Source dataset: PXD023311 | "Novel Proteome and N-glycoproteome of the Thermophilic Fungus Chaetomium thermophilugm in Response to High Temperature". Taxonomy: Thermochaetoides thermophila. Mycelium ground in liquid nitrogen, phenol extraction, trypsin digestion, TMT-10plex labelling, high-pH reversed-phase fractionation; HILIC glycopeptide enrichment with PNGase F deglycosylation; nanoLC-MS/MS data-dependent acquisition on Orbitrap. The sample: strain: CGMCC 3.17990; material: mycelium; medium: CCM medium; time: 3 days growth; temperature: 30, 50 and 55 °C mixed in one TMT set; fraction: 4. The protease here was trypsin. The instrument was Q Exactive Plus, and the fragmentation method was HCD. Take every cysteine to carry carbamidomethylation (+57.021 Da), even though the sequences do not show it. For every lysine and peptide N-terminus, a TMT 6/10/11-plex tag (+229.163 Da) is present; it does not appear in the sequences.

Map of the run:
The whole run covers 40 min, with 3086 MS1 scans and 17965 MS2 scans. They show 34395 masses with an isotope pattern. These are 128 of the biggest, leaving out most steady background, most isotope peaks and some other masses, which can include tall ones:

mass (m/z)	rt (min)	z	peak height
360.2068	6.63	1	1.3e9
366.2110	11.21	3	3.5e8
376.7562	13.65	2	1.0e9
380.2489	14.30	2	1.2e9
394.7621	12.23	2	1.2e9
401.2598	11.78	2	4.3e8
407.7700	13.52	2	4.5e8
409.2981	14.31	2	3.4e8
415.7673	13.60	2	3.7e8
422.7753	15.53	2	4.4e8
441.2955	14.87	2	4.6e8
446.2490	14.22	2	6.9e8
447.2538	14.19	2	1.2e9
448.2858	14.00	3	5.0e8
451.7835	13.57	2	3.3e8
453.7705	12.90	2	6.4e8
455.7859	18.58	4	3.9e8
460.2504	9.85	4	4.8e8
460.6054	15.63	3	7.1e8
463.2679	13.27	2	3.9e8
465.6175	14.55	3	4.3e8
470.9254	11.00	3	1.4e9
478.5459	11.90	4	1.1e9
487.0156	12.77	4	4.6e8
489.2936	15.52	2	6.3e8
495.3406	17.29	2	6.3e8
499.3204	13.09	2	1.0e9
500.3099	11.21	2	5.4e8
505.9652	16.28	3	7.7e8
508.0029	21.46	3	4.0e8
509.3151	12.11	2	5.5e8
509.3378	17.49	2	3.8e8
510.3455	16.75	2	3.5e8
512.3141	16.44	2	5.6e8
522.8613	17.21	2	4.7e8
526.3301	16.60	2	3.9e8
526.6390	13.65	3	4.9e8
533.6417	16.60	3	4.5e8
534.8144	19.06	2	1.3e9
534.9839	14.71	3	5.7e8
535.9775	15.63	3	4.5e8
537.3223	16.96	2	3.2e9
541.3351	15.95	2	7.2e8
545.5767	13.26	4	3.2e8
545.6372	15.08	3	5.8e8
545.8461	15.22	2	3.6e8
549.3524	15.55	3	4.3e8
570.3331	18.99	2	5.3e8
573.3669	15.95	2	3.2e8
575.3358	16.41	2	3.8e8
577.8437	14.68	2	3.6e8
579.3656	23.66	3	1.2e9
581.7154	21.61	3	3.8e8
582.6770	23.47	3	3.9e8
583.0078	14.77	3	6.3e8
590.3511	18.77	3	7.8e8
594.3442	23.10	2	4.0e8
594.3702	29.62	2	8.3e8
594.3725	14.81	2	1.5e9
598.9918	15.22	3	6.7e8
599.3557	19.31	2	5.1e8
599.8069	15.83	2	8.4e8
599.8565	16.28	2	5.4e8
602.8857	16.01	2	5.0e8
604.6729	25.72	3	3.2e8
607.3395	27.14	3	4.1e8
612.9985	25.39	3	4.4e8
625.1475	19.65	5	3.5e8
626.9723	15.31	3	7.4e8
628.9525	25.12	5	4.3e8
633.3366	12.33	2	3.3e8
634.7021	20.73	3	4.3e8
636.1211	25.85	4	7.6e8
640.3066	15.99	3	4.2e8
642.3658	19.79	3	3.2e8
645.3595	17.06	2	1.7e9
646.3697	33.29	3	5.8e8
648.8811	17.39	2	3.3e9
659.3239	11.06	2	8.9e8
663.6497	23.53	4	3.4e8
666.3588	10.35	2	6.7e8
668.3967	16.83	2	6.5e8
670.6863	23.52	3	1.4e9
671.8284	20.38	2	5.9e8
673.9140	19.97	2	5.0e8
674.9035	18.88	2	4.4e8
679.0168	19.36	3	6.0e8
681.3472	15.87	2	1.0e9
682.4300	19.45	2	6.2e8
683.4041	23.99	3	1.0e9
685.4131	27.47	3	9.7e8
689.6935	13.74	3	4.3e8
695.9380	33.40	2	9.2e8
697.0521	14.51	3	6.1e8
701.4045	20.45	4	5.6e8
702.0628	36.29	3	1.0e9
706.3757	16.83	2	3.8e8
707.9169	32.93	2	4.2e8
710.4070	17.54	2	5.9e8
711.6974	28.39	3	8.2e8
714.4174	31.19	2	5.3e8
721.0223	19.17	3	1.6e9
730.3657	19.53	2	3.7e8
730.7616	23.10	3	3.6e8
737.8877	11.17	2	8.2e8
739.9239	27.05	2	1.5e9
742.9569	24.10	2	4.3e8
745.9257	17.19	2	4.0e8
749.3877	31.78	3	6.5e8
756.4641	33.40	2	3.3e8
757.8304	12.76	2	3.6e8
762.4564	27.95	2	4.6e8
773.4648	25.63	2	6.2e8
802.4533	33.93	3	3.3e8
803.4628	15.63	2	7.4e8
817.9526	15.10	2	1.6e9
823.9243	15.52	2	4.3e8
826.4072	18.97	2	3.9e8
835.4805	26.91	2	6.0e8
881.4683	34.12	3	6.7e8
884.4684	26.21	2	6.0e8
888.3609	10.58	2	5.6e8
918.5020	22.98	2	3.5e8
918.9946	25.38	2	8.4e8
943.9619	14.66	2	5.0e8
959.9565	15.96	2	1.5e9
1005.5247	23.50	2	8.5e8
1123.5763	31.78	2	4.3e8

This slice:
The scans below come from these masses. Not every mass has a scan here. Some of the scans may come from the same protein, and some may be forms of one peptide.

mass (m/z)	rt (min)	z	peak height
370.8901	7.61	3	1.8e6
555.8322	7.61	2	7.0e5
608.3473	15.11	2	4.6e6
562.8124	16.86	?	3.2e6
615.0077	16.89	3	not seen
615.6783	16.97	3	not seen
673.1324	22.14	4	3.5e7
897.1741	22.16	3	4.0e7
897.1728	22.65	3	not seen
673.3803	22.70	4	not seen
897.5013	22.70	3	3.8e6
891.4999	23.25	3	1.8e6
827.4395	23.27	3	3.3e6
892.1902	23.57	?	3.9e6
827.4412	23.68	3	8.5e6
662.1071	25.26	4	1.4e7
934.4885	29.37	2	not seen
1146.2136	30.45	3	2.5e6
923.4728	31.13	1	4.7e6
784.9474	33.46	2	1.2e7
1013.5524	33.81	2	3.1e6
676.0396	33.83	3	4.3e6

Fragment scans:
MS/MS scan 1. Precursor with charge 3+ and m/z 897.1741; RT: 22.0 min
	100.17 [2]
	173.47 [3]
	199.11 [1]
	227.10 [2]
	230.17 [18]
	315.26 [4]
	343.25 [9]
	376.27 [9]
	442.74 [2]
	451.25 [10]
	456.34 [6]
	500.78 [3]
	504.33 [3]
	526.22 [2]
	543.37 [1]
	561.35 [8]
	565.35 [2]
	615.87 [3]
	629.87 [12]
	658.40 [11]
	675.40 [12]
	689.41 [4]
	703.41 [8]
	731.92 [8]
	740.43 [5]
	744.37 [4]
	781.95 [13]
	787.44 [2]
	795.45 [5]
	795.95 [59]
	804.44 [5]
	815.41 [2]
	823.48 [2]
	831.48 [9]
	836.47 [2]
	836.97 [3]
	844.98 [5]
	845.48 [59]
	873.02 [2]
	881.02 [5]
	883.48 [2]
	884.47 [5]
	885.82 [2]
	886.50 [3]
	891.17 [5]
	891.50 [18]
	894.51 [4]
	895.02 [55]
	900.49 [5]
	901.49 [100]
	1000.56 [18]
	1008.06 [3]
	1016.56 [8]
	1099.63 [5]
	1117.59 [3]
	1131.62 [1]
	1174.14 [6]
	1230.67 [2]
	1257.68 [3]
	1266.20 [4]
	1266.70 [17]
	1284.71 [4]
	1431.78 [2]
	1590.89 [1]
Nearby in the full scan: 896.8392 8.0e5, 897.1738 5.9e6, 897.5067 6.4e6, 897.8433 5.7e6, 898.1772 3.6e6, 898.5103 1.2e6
Fragment assignments:
- y6, 901.49
- b10²⁺, 795.95
- b11²⁺, 845.48
- b12²⁺, 895.02
- p-NH3³⁺, 891.50
- tag ion, 230.17
- y7, 1000.56
- y10-H2O, 1266.70
- b7²⁺, 629.87
- y4, 675.40
- b4, 658.40
- y6²⁺, 451.25
- b1, 343.25
- y1, 376.27
- b8²⁺, 703.41
- b9²⁺, 731.92
- y14²⁺, 1016.56
- y3, 561.35
- y17²⁺, 1174.14
- b2, 456.34
- y8, 1099.63
- p-H2O³⁺, 891.17
- y5, 804.44
- y6-NH3, 884.47
- a1, 315.26
- y10, 1284.71
- b12-NH3²⁺, 886.50
- y16²⁺, 1117.59
- y2, 504.33
- b11-NH3²⁺, 836.97
- y7²⁺, 500.78
- b14²⁺, 1008.06
- y6-H2O, 883.48
- b10-NH3²⁺, 787.44
- internal PE, 227.10
- b6²⁺, 565.35
- b11-H2O²⁺, 836.47
- y6-NH3²⁺, 442.74
- y11, 1431.78
- internal PENGQ, 526.22
- b3, 543.37
- internal PE-CO, 199.11
- b10, 1590.89
Proposed peptide: IISDKNEFGQVVPENGQK (99%)
From: Beta-xylanase (CTHT_0050050, G0SBF1, Chaetomium thermophilum)

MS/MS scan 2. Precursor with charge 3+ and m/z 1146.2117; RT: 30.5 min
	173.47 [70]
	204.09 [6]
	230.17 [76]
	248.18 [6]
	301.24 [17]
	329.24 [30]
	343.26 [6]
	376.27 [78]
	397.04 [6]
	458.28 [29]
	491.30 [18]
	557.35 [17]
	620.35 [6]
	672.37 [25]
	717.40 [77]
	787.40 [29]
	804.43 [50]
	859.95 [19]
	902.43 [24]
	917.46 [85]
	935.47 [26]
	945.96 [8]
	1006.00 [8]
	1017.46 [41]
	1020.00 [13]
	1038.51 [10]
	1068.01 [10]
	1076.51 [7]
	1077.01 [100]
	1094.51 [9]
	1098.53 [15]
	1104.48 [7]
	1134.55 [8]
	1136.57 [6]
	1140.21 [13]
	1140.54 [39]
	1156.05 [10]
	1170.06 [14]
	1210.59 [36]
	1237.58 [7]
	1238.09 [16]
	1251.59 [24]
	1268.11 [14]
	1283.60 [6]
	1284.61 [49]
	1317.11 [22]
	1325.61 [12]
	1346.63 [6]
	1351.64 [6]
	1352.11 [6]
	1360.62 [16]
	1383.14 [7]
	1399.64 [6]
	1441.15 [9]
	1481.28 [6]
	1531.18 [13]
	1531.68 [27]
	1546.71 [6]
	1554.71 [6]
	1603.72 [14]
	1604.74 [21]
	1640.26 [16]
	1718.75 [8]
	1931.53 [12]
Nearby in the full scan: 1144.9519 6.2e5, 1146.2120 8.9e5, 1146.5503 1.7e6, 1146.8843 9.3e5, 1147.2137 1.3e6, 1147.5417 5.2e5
Fragment assignments:
- b16²⁺, 1077.01
- b13²⁺, 917.46
- y1, 376.27
- y4, 717.40
- tag ion, 230.17
- y5, 804.43
- y8, 1284.61
- b7, 1017.46
- p-NH3³⁺, 1140.54
- y17²⁺, 1210.59
- b1, 329.24
- b2, 458.28
- b5, 787.40
- b23²⁺ iso1, 1531.68
- y6, 935.47
- b4, 672.37
- b18²⁺, 1251.59
- b6, 902.43
- b19²⁺, 1317.11
- b12²⁺, 859.95
- y2, 491.30
- a1, 301.24
- b3, 557.35
- b20²⁺, 1360.62
- y7, 1098.53
- y18²⁺, 1268.11
- y11, 1603.72
- b17²⁺, 1170.06
- b23²⁺, 1531.18
- p-H2O³⁺, 1140.21
- y19²⁺, 1325.61
- b16-H2O²⁺, 1068.01
- y13²⁺, 1038.51
- y12, 1718.75
- b14²⁺, 945.96
- b8, 1104.48
- y20²⁺, 1383.14
- y23²⁺, 1554.71
- y9, 1399.64
- y3, 620.35
- y10, 1546.71
- b20-NH3²⁺, 1352.11
Proposed peptide: VEVDDDDSSGLKDGFDWYMSPEDK (99%)
From: Endocytosis protein 3 (CTHT_0038390, G0S8K3, Chaetomium thermophilum)

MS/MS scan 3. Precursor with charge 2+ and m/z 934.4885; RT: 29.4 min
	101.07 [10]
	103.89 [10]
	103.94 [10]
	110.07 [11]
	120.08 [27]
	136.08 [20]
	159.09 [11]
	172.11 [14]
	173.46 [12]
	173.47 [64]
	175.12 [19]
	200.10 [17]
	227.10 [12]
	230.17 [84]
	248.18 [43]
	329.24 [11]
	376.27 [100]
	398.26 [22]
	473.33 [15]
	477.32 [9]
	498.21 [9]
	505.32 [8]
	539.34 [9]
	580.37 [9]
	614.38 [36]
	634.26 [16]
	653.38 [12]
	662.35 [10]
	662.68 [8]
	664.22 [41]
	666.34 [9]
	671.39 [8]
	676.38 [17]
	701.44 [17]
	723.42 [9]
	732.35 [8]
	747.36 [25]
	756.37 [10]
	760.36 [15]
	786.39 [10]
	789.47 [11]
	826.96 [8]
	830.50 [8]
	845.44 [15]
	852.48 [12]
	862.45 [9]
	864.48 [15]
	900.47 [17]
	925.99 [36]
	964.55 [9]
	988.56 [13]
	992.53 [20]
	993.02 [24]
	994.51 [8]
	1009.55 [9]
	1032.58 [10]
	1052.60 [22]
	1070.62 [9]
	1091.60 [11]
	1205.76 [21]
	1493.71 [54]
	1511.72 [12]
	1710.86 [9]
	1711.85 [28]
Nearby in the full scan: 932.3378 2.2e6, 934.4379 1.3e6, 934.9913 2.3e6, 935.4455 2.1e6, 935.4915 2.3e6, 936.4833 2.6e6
Fragment assignments: nothing assigned
Proposed peptide: not identified

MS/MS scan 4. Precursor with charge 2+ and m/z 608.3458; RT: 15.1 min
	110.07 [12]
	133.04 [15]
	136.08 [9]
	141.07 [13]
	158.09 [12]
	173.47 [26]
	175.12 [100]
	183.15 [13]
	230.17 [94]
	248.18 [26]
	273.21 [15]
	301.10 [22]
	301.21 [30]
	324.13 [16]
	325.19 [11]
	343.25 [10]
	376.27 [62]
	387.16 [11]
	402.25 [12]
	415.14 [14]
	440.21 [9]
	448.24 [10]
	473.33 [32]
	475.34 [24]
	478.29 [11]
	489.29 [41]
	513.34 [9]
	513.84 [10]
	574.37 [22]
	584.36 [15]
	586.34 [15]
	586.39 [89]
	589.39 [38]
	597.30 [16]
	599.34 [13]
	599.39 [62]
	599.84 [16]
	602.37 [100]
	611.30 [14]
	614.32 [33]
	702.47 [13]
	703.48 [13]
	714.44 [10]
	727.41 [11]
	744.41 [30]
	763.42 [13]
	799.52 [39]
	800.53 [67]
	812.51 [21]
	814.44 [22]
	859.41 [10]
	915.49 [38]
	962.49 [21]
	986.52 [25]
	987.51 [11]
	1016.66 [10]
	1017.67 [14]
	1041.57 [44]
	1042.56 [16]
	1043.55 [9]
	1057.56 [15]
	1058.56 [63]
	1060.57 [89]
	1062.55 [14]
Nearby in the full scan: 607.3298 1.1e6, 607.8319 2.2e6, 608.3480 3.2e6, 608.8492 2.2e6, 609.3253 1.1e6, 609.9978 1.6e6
Fragment assignments:
- y1, 175.12
- b4, 602.37
- tag ion, 230.17
- b8, 1041.57
- b3, 489.29
- y8, 915.49
- y5, 614.32
- b1, 301.21
- a4, 574.37
- y7, 814.44
- b6, 812.51
- y5-NH3, 597.30
- p-NH3²⁺, 599.84
- a1, 273.21
- b4-H2O, 584.36
- p-H2O²⁺, 599.34
- y1-NH3, 158.09
- b2, 402.25
- internal PLN, 325.19
- y6, 727.41
- y3-NH3, 387.16
- internal PLND, 440.21
Proposed peptide: ATSLPLNDR (90%)
From: Filamentation protein (CTHT_0025140, G0S5Q9, Chaetomium thermophilum)

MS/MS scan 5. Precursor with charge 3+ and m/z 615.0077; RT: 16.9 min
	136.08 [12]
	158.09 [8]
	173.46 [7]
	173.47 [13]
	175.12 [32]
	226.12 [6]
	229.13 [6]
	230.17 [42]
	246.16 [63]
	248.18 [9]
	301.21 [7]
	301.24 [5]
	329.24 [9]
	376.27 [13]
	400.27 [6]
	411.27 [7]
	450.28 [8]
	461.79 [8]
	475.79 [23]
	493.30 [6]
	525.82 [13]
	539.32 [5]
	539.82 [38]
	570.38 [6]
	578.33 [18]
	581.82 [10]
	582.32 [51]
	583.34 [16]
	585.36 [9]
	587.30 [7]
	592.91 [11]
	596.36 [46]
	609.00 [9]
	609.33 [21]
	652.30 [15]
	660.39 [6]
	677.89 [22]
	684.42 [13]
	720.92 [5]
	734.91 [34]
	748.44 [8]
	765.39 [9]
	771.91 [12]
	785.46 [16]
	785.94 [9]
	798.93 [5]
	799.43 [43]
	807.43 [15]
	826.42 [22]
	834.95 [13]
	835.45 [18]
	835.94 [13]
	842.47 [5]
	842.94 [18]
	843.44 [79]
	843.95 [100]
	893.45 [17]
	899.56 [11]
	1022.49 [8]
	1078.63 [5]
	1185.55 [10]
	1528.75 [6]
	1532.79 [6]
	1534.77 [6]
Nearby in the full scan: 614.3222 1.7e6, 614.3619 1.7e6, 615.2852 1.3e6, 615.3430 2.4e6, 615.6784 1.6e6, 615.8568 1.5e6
Fragment assignments:
- y2, 246.16
- b6²⁺, 596.36
- b9²⁺, 799.43
- tag ion, 230.17
- b5²⁺, 539.82
- b8²⁺, 734.91
- y1, 175.12
- b4²⁺, 475.79
- b7²⁺, 677.89
- p-NH3³⁺, 609.33
- b10²⁺ iso1, 835.45
- y7, 893.45
- y5, 652.30
- b10²⁺, 834.95
- imm. Y, 136.08
- y10²⁺, 771.91
- y9, 1185.55
- p-H2O³⁺, 609.00
- y6, 765.39
- y8, 1022.49
- y1-NH3, 158.09
- b3²⁺, 411.27
- b1, 301.21
- y2-NH3, 229.13
- b5, 1078.63
Proposed peptide: AKYEQIYNEAR (99%)
From: Endocytosis protein 3 (CTHT_0038390, G0S8K3, Chaetomium thermophilum)

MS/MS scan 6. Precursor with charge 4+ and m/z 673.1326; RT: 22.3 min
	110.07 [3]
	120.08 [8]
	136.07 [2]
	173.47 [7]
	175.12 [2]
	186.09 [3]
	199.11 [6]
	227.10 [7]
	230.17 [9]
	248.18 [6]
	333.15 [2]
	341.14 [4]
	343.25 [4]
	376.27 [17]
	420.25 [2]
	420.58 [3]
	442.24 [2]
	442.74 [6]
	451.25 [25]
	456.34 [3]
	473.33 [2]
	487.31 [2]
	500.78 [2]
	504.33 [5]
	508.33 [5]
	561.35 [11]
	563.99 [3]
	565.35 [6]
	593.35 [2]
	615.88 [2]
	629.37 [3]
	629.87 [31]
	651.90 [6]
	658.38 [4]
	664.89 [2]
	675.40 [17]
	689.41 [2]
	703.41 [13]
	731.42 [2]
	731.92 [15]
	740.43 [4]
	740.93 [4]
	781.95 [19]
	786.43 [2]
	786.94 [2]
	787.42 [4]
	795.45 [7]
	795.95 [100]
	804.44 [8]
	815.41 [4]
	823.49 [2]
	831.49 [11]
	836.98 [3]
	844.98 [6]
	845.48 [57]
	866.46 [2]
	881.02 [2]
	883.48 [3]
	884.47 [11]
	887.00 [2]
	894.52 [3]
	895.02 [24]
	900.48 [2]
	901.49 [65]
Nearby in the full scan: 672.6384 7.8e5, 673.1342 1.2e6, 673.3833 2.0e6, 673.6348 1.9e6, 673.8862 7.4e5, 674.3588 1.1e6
The same neutral mass as scan 1, at another charge and at about the same time. The peaks in common include that scan's y1, y2, y3, y4, y5, y6, y6²⁺ and y7²⁺.
Fragment assignments:
- b10²⁺, 795.95
- y6, 901.49
- b11²⁺, 845.48
- b7²⁺, 629.87
- y6²⁺, 451.25
- b12²⁺, 895.02
- y1, 376.27
- y4, 675.40
- b9²⁺, 731.92
- b8²⁺, 703.41
- y3, 561.35
- y6-NH3, 884.47
- tag ion, 230.17
- y5, 804.44
- imm. F, 120.08
- internal PE, 227.10
- y6-NH3²⁺, 442.74
- internal PE-CO, 199.11
- b6²⁺, 565.35
- y2, 504.33
- b5²⁺, 508.33
- internal PEN, 341.14
- b1, 343.25
- b2, 456.34
- y6-H2O, 883.48
- internal GQ, 186.09
- y7²⁺, 500.78
- b10-H2O²⁺, 786.94
- y2-NH3, 487.31
- y6-H2O²⁺, 442.24
- internal FGQ, 333.15
- y5-H2O, 786.43
Proposed peptide: IISDKNEFGQVVPENGQK (99%)
From: Beta-xylanase (CTHT_0050050, G0SBF1, Chaetomium thermophilum)

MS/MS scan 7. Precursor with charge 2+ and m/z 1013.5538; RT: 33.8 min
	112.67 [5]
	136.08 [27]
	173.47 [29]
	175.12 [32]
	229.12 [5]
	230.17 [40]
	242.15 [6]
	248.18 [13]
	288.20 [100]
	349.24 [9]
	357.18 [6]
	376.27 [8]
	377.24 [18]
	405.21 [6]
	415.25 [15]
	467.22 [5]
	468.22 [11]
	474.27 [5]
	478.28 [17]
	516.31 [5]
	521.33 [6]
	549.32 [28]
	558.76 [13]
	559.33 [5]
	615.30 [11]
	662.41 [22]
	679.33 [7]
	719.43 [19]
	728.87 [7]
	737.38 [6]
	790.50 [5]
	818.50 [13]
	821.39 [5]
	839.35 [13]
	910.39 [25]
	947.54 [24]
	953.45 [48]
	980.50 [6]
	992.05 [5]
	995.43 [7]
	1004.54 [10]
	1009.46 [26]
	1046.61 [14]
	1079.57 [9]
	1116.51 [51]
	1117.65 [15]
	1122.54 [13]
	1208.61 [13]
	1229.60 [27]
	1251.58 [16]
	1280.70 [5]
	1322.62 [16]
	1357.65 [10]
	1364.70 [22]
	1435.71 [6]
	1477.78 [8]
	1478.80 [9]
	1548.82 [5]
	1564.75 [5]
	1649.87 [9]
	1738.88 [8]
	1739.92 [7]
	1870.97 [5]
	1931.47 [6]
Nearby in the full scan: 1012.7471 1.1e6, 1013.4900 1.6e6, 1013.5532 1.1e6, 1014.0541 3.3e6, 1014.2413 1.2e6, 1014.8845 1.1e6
Fragment assignments:
- y2, 288.20
- tag ion, 230.17
- y1, 175.12
- b3, 549.32
- imm. Y, 136.08
- b7, 947.54
- b4, 662.41
- y12, 1364.70
- b5, 719.43
- b1, 377.24
- b2, 478.28
- b9, 1117.65
- b8, 1046.61
- b6, 818.50
- y10, 1208.61
- p-H2O²⁺, 1004.54
- y15, 1649.87
- y9, 1079.57
- a1, 349.24
- y13, 1477.78
- internal ALG, 242.15
- a3, 521.33
- y8, 980.50
- y4, 516.31
- b10, 1280.70
- internal VE, 229.12
- y14, 1548.82
- a6, 790.50
Proposed peptide: FTALGVEVAYTEIDIR (99%)
From: Beta-xylanase (CTHT_0050050, G0SBF1, Chaetomium thermophilum)

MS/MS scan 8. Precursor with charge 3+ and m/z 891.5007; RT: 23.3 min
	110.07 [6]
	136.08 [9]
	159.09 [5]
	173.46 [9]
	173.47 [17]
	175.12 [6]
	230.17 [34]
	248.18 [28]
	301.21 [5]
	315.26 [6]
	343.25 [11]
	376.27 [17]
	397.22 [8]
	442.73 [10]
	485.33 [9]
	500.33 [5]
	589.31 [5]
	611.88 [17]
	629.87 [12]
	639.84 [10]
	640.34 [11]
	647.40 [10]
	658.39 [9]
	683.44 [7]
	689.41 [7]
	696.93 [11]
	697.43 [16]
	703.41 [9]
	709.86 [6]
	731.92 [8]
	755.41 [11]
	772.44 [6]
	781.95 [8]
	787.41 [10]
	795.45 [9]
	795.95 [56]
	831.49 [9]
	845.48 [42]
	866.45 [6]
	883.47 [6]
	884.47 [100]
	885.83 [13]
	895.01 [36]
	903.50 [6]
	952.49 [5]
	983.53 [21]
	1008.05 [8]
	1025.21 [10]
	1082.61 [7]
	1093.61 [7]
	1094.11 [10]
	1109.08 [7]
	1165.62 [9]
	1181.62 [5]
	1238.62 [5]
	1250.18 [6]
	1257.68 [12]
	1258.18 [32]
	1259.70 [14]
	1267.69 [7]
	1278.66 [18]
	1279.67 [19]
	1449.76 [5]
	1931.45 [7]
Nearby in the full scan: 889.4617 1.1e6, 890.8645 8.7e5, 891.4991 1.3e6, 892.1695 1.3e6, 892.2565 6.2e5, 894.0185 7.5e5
Fragment assignments:
- y6, 884.47
- b10²⁺, 795.95
- b11²⁺, 845.48
- b12²⁺, 895.01
- tag ion, 230.17
- y7, 983.53
- y1, 376.27
- p-NH3³⁺, 885.83
- b7²⁺, 629.87
- b1, 343.25
- y6²⁺, 442.73
- y5, 787.41
- b8²⁺, 703.41
- y17²⁺, 1165.62
- b4, 658.39
- b9²⁺, 731.92
- b14²⁺, 1008.05
- y10, 1267.69
- y8, 1082.61
- y16²⁺, 1109.08
- y6-H2O, 866.45
- a1, 315.26
Proposed peptide: IISDKNEFGQVVPENGQ(-nh3)K (45%) / IISDKNEFGQVVPEN(-nh3)GQK (30%)
The peaks do not settle the modification site.
From: Beta-xylanase (CTHT_0050050, G0SBF1, Chaetomium thermophilum), if the peptide is right

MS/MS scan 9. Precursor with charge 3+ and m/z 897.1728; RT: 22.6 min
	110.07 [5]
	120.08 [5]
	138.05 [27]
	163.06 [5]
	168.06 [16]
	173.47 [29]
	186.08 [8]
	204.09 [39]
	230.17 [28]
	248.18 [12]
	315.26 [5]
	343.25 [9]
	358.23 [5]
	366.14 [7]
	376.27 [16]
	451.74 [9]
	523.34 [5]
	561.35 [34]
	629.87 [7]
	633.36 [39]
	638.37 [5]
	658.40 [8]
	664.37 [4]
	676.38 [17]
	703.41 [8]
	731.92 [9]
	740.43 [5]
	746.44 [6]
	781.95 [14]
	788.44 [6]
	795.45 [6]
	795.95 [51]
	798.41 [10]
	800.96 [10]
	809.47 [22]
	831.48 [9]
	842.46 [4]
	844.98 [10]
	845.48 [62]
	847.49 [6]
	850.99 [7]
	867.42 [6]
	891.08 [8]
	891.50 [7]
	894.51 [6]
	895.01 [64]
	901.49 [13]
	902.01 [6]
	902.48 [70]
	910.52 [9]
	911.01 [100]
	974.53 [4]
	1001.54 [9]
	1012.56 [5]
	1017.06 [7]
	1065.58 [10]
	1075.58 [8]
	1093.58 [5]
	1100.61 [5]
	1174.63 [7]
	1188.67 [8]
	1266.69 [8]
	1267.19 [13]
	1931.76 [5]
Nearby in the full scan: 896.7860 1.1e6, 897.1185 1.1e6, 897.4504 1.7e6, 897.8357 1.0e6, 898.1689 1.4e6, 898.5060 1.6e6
Same precursor as scan 1. Shared peaks include that scan's b8²⁺, b9²⁺, b10²⁺, b11²⁺, b12²⁺, y1, y3 and y6.
Fragment assignments:
- b12²⁺, 895.01
- b11²⁺, 845.48
- b10²⁺, 795.95
- y3, 561.35
- tag ion, 230.17
- y1, 376.27
- y6, 901.49
- b9²⁺, 731.92
- b1, 343.25
- b4, 658.40
- y10-H2O, 1266.69
- b8²⁺, 703.41
- b7²⁺, 629.87
- p-NH3³⁺, 891.50
- a1, 315.26
- imm. F, 120.08
Proposed peptide: IISDKNEFGQVVPENGQK (99%)
From: Beta-xylanase (CTHT_0050050, G0SBF1, Chaetomium thermophilum)

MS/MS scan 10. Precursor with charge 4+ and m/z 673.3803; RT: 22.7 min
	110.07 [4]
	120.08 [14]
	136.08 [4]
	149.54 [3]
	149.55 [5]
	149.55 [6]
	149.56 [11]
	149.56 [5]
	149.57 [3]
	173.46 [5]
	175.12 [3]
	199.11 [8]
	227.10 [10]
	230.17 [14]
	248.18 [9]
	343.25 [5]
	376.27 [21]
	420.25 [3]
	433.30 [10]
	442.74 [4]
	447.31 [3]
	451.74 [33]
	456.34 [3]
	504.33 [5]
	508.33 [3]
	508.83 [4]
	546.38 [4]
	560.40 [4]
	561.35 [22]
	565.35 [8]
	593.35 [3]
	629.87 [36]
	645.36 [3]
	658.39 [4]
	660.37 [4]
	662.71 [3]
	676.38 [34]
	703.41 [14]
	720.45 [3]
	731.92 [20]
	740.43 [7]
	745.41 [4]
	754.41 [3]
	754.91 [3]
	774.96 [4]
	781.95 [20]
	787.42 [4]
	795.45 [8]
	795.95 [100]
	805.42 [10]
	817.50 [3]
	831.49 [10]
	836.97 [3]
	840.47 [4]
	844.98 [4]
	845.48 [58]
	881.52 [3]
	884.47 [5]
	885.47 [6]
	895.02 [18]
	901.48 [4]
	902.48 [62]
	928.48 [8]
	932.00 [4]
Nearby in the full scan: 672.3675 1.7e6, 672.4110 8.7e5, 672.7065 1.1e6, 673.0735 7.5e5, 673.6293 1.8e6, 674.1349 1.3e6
Compared with scan 6, this peptide measures about 0.99 Da heavier. Recurring here: scan 6's b8²⁺, b9²⁺, b10²⁺, b11²⁺, b12²⁺, y1, y2 and y3. Shifted by that mass, divided by the ion's charge: that scan's y4 to 676.38, y5 to 805.42, y6 to 902.48, y6²⁺ to 451.74.
Fragment assignments:
- b10²⁺, 795.95
- y6, 902.48
- b11²⁺, 845.48
- b7²⁺, 629.87
- y4, 676.38
- y6²⁺, 451.74
- y3, 561.35
- y1, 376.27
- b9²⁺, 731.92
- b12²⁺, 895.02
- tag ion, 230.17
- b8²⁺, 703.41
- imm. F, 120.08
- y5, 805.42
- internal PE, 227.10
- internal PE-CO, 199.11
- b6²⁺, 565.35
- b1, 343.25
- y6-H2O, 884.47
- y2, 504.33
- b4, 658.39
- y6-H2O²⁺, 442.74
- b2, 456.34
- b11-NH3²⁺, 836.97
- b5²⁺, 508.33
Proposed peptide: IISDKNEFGQVVPEN(deam)GQK (99%)
From: Beta-xylanase (CTHT_0050050, G0SBF1, Chaetomium thermophilum)

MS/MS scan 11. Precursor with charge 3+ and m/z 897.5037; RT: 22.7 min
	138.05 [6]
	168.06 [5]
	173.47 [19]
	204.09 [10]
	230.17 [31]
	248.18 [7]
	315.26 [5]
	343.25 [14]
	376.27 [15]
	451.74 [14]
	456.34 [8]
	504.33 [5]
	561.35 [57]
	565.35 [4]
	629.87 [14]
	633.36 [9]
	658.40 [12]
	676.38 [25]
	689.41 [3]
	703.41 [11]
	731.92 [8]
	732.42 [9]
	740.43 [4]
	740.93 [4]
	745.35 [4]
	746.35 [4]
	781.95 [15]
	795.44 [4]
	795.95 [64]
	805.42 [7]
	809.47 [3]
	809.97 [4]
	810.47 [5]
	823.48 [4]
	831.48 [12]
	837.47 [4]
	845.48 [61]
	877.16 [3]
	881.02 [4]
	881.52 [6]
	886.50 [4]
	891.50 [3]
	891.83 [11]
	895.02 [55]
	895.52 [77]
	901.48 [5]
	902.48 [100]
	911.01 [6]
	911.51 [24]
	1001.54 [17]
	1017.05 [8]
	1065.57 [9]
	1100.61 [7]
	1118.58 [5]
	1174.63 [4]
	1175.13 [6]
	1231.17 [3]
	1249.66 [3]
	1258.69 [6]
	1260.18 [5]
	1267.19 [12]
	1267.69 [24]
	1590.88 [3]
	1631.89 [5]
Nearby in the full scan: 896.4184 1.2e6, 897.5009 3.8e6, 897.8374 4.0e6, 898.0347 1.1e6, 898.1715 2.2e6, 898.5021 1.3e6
Same neutral mass as scan 10, at another charge and at about the same time. Recurring here: scan 10's b12²⁺, y1, y2, y3, y4, y5, y6 and y6²⁺.
Fragment assignments:
- y6, 902.48
- b12²⁺ iso1, 895.52
- b10²⁺, 795.95
- b11²⁺, 845.48
- y3, 561.35
- b12²⁺, 895.02
- tag ion, 230.17
- y4, 676.38
- y10-H2O, 1267.69
- y7, 1001.54
- y1, 376.27
- b7²⁺, 629.87
- y6²⁺, 451.74
- b1, 343.25
- b4, 658.40
- b8²⁺, 703.41
- p-NH3³⁺, 891.83
- b9²⁺ iso1, 732.42
- b15²⁺, 1065.57
- b9²⁺, 731.92
- y14²⁺, 1017.05
- b2, 456.34
- y8, 1100.61
- y5, 805.42
- y17²⁺ iso1, 1175.13
- y2, 504.33
- a1, 315.26
- b12-NH3²⁺, 886.50
- b6²⁺, 565.35
- y17²⁺, 1174.63
- p-H2O³⁺, 891.50
- b10, 1590.88
Proposed peptide: IISDKNEFGQVVPEN(deam)GQK (99%)
From: Beta-xylanase (CTHT_0050050, G0SBF1, Chaetomium thermophilum)

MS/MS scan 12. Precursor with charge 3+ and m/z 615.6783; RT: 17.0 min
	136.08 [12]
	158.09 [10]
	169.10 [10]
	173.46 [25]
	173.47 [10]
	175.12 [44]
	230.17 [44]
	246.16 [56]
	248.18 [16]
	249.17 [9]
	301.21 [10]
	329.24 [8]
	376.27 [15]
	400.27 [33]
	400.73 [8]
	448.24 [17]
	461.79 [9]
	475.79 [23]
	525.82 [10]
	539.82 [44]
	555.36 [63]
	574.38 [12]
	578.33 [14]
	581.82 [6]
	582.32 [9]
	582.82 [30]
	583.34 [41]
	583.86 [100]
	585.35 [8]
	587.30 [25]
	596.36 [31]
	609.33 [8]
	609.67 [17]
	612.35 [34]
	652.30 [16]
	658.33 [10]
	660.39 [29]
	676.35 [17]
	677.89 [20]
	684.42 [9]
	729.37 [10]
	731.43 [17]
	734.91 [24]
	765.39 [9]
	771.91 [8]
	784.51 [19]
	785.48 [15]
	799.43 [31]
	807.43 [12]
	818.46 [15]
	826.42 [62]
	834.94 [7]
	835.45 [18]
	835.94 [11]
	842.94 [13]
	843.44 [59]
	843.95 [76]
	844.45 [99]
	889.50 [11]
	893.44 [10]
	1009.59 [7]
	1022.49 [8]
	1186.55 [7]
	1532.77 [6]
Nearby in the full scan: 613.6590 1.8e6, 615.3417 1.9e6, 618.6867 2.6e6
Fragment assignments:
- y2, 246.16
- tag ion, 230.17
- b5²⁺, 539.82
- y1, 175.12
- b6²⁺, 596.36
- b9²⁺, 799.43
- b8²⁺, 734.91
- b4²⁺, 475.79
- b7²⁺, 677.89
- p-NH3³⁺ iso1, 609.67
- y5, 652.30
- imm. Y, 136.08
- y7, 893.44
- y1-NH3, 158.09
- b1, 301.21
- y6, 765.39
- y8, 1022.49
- p-NH3³⁺, 609.33
- y10²⁺, 771.91
Proposed peptide: AKYEQIYNEAR selected as M+2 (99%)
From: Endocytosis protein 3 (CTHT_0038390, G0S8K3, Chaetomium thermophilum)

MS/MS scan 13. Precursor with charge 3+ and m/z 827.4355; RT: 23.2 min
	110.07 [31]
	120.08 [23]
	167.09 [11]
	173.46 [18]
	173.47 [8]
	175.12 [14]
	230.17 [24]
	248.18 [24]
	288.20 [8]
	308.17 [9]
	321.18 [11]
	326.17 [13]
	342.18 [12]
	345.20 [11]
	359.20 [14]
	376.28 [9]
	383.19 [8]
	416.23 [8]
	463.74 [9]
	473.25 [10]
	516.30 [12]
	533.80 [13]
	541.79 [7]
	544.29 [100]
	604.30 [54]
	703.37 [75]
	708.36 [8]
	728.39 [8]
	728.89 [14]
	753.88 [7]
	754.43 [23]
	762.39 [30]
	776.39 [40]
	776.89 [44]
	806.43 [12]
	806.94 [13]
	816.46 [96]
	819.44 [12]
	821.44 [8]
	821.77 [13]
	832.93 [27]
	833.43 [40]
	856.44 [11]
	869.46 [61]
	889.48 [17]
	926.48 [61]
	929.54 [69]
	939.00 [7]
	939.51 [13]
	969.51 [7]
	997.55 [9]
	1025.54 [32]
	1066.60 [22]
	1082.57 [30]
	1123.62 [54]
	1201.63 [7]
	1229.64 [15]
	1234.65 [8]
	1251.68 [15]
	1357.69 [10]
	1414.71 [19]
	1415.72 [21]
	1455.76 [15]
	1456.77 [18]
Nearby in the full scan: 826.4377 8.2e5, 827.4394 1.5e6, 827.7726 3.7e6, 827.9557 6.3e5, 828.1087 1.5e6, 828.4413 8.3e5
Fragment assignments:
- b4, 544.29
- y8, 816.46
- y7, 703.37
- y9, 929.54
- b8, 926.48
- b7, 869.46
- y6, 604.30
- y11, 1123.62
- b14²⁺ iso1, 776.89
- b15²⁺ iso1, 833.43
- b14²⁺, 776.39
- b9, 1025.54
- imm. H, 110.07
- b10, 1082.57
- b15²⁺, 832.93
- tag ion, 230.17
- imm. F, 120.08
- b6, 754.43
- y10, 1066.60
- b13 iso1, 1415.72
- b13, 1414.71
- y14 iso1, 1456.77
- b16²⁺, 889.48
- b11, 1229.64
- y12, 1251.68
- y14, 1455.76
- y14²⁺ iso1, 728.89
- y1, 175.12
- y3, 359.20
- y16²⁺ iso1, 806.94
- internal PID, 326.17
- b17²⁺ iso1, 939.51
- p-NH3³⁺, 821.77
- y10²⁺, 533.80
- a4, 516.30
- y3-NH3, 342.18
- y16²⁺, 806.43
- b1, 345.20
- b12, 1357.69
- b3, 473.25
- a9, 997.55
- internal GHL, 308.17
- internal PIDG, 383.19
- y12-NH3, 1234.65
- y14²⁺, 728.39
- p-H2O³⁺, 821.44
- b2, 416.23
- a11, 1201.63
- b17²⁺, 939.00
Proposed peptide: N(deam)AGAPIDGVGFQGHLIVGSTPSR (99%)
From: Beta-xylanase (CTHT_0050050, G0SBF1, Chaetomium thermophilum)

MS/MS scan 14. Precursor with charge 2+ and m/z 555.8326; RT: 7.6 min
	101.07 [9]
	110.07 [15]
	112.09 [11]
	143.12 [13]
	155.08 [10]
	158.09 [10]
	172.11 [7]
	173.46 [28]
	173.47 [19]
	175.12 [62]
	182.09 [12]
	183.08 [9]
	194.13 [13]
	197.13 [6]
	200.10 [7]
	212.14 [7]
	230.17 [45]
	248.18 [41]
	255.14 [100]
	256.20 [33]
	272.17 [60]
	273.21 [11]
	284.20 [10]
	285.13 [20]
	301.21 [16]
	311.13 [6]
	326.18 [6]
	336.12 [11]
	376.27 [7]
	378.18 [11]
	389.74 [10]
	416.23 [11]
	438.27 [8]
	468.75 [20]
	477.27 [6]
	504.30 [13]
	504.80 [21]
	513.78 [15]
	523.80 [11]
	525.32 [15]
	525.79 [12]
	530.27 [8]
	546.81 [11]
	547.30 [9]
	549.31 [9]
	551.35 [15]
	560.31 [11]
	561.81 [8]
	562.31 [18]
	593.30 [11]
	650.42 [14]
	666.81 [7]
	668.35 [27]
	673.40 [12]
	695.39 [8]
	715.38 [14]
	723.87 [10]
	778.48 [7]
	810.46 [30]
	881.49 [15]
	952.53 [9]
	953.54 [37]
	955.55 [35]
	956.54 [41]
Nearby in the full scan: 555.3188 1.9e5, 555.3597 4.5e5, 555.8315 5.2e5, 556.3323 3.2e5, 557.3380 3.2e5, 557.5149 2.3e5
Fragment assignments:
- y1, 175.12
- tag ion, 230.17
- y7, 810.46
- b1, 301.21
- imm. H, 110.07
- b3, 551.35
- b4, 650.42
- y6, 673.40
- y5, 560.31
- a1, 273.21
- imm. R-NH3, 112.09
- y1-NH3, 158.09
- b5²⁺, 389.74
- imm. Q, 101.07
- b2, 438.27
- b5, 778.48
Proposed peptide: AHLVQASR (99%)
From: Endocytosis protein 3 (CTHT_0038390, G0S8K3, Chaetomium thermophilum)

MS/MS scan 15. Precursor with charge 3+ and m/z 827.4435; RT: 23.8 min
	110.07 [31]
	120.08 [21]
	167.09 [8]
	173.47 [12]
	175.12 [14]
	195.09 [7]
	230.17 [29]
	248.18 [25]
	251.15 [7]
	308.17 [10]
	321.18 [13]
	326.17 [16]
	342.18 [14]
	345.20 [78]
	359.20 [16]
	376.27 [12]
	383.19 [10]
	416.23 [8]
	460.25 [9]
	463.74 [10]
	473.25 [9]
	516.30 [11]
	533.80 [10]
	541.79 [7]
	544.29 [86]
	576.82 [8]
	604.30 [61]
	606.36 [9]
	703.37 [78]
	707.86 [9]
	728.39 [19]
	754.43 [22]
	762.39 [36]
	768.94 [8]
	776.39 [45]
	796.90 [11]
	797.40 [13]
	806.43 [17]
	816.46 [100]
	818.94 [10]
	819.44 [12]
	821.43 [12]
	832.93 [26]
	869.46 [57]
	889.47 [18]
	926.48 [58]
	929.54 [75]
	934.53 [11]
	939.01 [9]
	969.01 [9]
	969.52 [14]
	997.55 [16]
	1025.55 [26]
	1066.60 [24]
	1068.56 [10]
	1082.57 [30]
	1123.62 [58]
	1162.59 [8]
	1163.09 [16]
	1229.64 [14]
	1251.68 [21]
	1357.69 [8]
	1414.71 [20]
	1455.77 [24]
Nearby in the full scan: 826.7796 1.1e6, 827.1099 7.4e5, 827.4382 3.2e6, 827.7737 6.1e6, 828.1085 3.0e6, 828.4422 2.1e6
Same precursor as scan 13. Shared peaks include scan 13's y9, y10, y10²⁺, y11, y12, y14, y14²⁺ and y16²⁺.
Fragment assignments:
- y8, 816.46
- b4, 544.29
- y7, 703.37
- b1, 345.20
- y9, 929.54
- y6, 604.30
- b8, 926.48
- y11, 1123.62
- b7, 869.46
- b14²⁺, 776.39
- imm. H, 110.07
- b10, 1082.57
- tag ion, 230.17
- b9, 1025.55
- b15²⁺, 832.93
- y10, 1066.60
- y14, 1455.77
- b6, 754.43
- y12, 1251.68
- imm. F, 120.08
- b13, 1414.71
- y14²⁺, 728.39
- b16²⁺, 889.47
- y16²⁺, 806.43
- internal PID, 326.17
- y3, 359.20
- a9, 997.55
- y3-NH3, 342.18
- b11, 1229.64
- y19²⁺ iso1, 969.52
- y1, 175.12
- p-H2O³⁺, 821.43
- a4, 516.30
- y10²⁺, 533.80
- internal GHL, 308.17
- y22²⁺, 1068.56
- internal PIDG, 383.19
- y19²⁺, 969.01
- b3, 473.25
- b17²⁺, 939.01
- y4, 460.25
- b2, 416.23
- b12, 1357.69
- internal GH-CO, 167.09
- internal GH, 195.09
- internal HL, 251.15
Proposed peptide: N(deam)AGAPIDGVGFQGHLIVGSTPSR (99%)
From: Beta-xylanase (CTHT_0050050, G0SBF1, Chaetomium thermophilum)

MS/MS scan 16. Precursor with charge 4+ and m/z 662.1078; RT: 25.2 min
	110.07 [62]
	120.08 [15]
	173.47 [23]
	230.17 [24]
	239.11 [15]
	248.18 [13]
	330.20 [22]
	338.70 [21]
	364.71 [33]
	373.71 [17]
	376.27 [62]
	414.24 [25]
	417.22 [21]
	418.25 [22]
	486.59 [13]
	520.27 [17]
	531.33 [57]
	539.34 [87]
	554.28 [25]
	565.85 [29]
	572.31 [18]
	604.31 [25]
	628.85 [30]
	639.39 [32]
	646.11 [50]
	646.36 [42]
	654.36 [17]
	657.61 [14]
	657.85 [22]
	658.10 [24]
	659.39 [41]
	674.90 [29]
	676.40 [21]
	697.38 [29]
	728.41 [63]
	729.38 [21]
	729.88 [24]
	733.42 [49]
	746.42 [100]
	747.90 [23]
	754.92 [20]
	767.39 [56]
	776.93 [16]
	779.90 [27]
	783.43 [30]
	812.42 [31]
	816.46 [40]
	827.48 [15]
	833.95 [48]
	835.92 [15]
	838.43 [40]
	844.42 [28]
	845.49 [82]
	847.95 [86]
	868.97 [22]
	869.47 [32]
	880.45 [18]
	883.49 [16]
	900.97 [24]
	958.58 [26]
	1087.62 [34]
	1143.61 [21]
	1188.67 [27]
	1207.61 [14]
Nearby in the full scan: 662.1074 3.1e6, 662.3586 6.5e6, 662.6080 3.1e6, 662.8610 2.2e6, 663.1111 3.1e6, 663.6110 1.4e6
Fragment assignments:
- b5, 746.42
- y2, 539.34
- b6, 845.49
- b5-H2O, 728.41
- y1, 376.27
- imm. H, 110.07
- b3, 531.33
- p-CH4SO⁴⁺, 646.11
- y4, 733.42
- b13²⁺, 833.95
- p-CH4SO⁴⁺ iso1, 646.36
- b4, 659.39
- y5-CH4SO, 816.46
- b8, 1087.62
- y13-CH4SO²⁺ iso1, 869.47
- y12-CH4SO²⁺, 812.42
- y10-CH4SO²⁺, 697.38
- y12²⁺, 844.42
- b9, 1188.67
- y11²⁺, 779.90
- b7, 958.58
- y8²⁺, 604.31
- p-NH3⁴⁺ iso1, 658.10
- y13²⁺, 900.97
- y10²⁺ iso1, 729.88
- tag ion, 230.17
- y11-CH4SO²⁺, 747.90
- p-NH3⁴⁺, 657.85
- b2, 418.25
- y13-CH4SO²⁺, 868.97
- y3, 676.40
- y10²⁺, 729.38
- y3²⁺, 338.70
- y8-CH4SO, 1143.61
- y5, 880.45
- y8-CH4SO²⁺, 572.31
- y11³⁺, 520.27
- b10-H2O²⁺, 654.36
- b14²⁺, 883.49
- b12²⁺, 776.93
- b6-H2O, 827.48
- y12-NH3²⁺, 835.92
- internal TH, 239.11
- p-H2O⁴⁺, 657.61
- y8, 1207.61
- y10³⁺, 486.59
Proposed peptide: STLQSVIETHINNVM(ox)GHYK (99%)
From: Beta-xylanase (CTHT_0050050, G0SBF1, Chaetomium thermophilum)

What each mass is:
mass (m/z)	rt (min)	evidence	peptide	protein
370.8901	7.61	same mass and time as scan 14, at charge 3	AHLVQASR	Endocytosis protein 3 (G0S8K3)
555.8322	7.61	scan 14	AHLVQASR	Endocytosis protein 3 (G0S8K3)
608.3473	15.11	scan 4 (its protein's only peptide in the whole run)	ATSLPLNDR	Filamentation protein (G0S5Q9) (rests on one peptide)
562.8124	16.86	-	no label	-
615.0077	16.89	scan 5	AKYEQIYNEAR	Endocytosis protein 3 (G0S8K3)
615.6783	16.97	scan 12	AKYEQIYNEAR selected as M+2	Endocytosis protein 3 (G0S8K3)
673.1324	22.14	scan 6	IISDKNEFGQVVPENGQK	Beta-xylanase (G0SBF1)
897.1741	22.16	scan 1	IISDKNEFGQVVPENGQK	Beta-xylanase (G0SBF1)
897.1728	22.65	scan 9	IISDKNEFGQVVPENGQK	Beta-xylanase (G0SBF1)
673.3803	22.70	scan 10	IISDKNEFGQVVPEN(deam)GQK	Beta-xylanase (G0SBF1)
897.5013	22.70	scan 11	IISDKNEFGQVVPEN(deam)GQK	Beta-xylanase (G0SBF1)
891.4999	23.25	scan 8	IISDKNEFGQVVPENGQ(-nh3)K (only a guess)	Beta-xylanase (G0SBF1), if the peptide is right
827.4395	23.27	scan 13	N(deam)AGAPIDGVGFQGHLIVGSTPSR	Beta-xylanase (G0SBF1)
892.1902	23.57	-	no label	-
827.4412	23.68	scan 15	N(deam)AGAPIDGVGFQGHLIVGSTPSR	Beta-xylanase (G0SBF1)
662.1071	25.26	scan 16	STLQSVIETHINNVM(ox)GHYK	Beta-xylanase (G0SBF1)
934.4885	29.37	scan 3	no label	-
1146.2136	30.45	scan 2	VEVDDDDSSGLKDGFDWYMSPEDK	Endocytosis protein 3 (G0S8K3)
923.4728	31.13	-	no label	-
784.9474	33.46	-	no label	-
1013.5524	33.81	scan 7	FTALGVEVAYTEIDIR	Beta-xylanase (G0SBF1)
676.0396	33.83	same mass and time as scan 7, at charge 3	FTALGVEVAYTEIDIR	Beta-xylanase (G0SBF1)

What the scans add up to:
- Scans 1, 6, 7, 9, 10, 11, 13, 15 and 16: 4 peptides of Beta-xylanase (CTHT_0050050, G0SBF1, Chaetomium thermophilum). These scans cover residues 51-68, 121-139, 214-236 and 246-261 of its 628 residues. Scan 8 may belong here too.
- Scans 2, 5, 12 and 14: 3 peptides of Endocytosis protein 3 (CTHT_0038390, G0S8K3, Chaetomium thermophilum). These scans cover residues 98-105 and 117-151 of its 400 residues.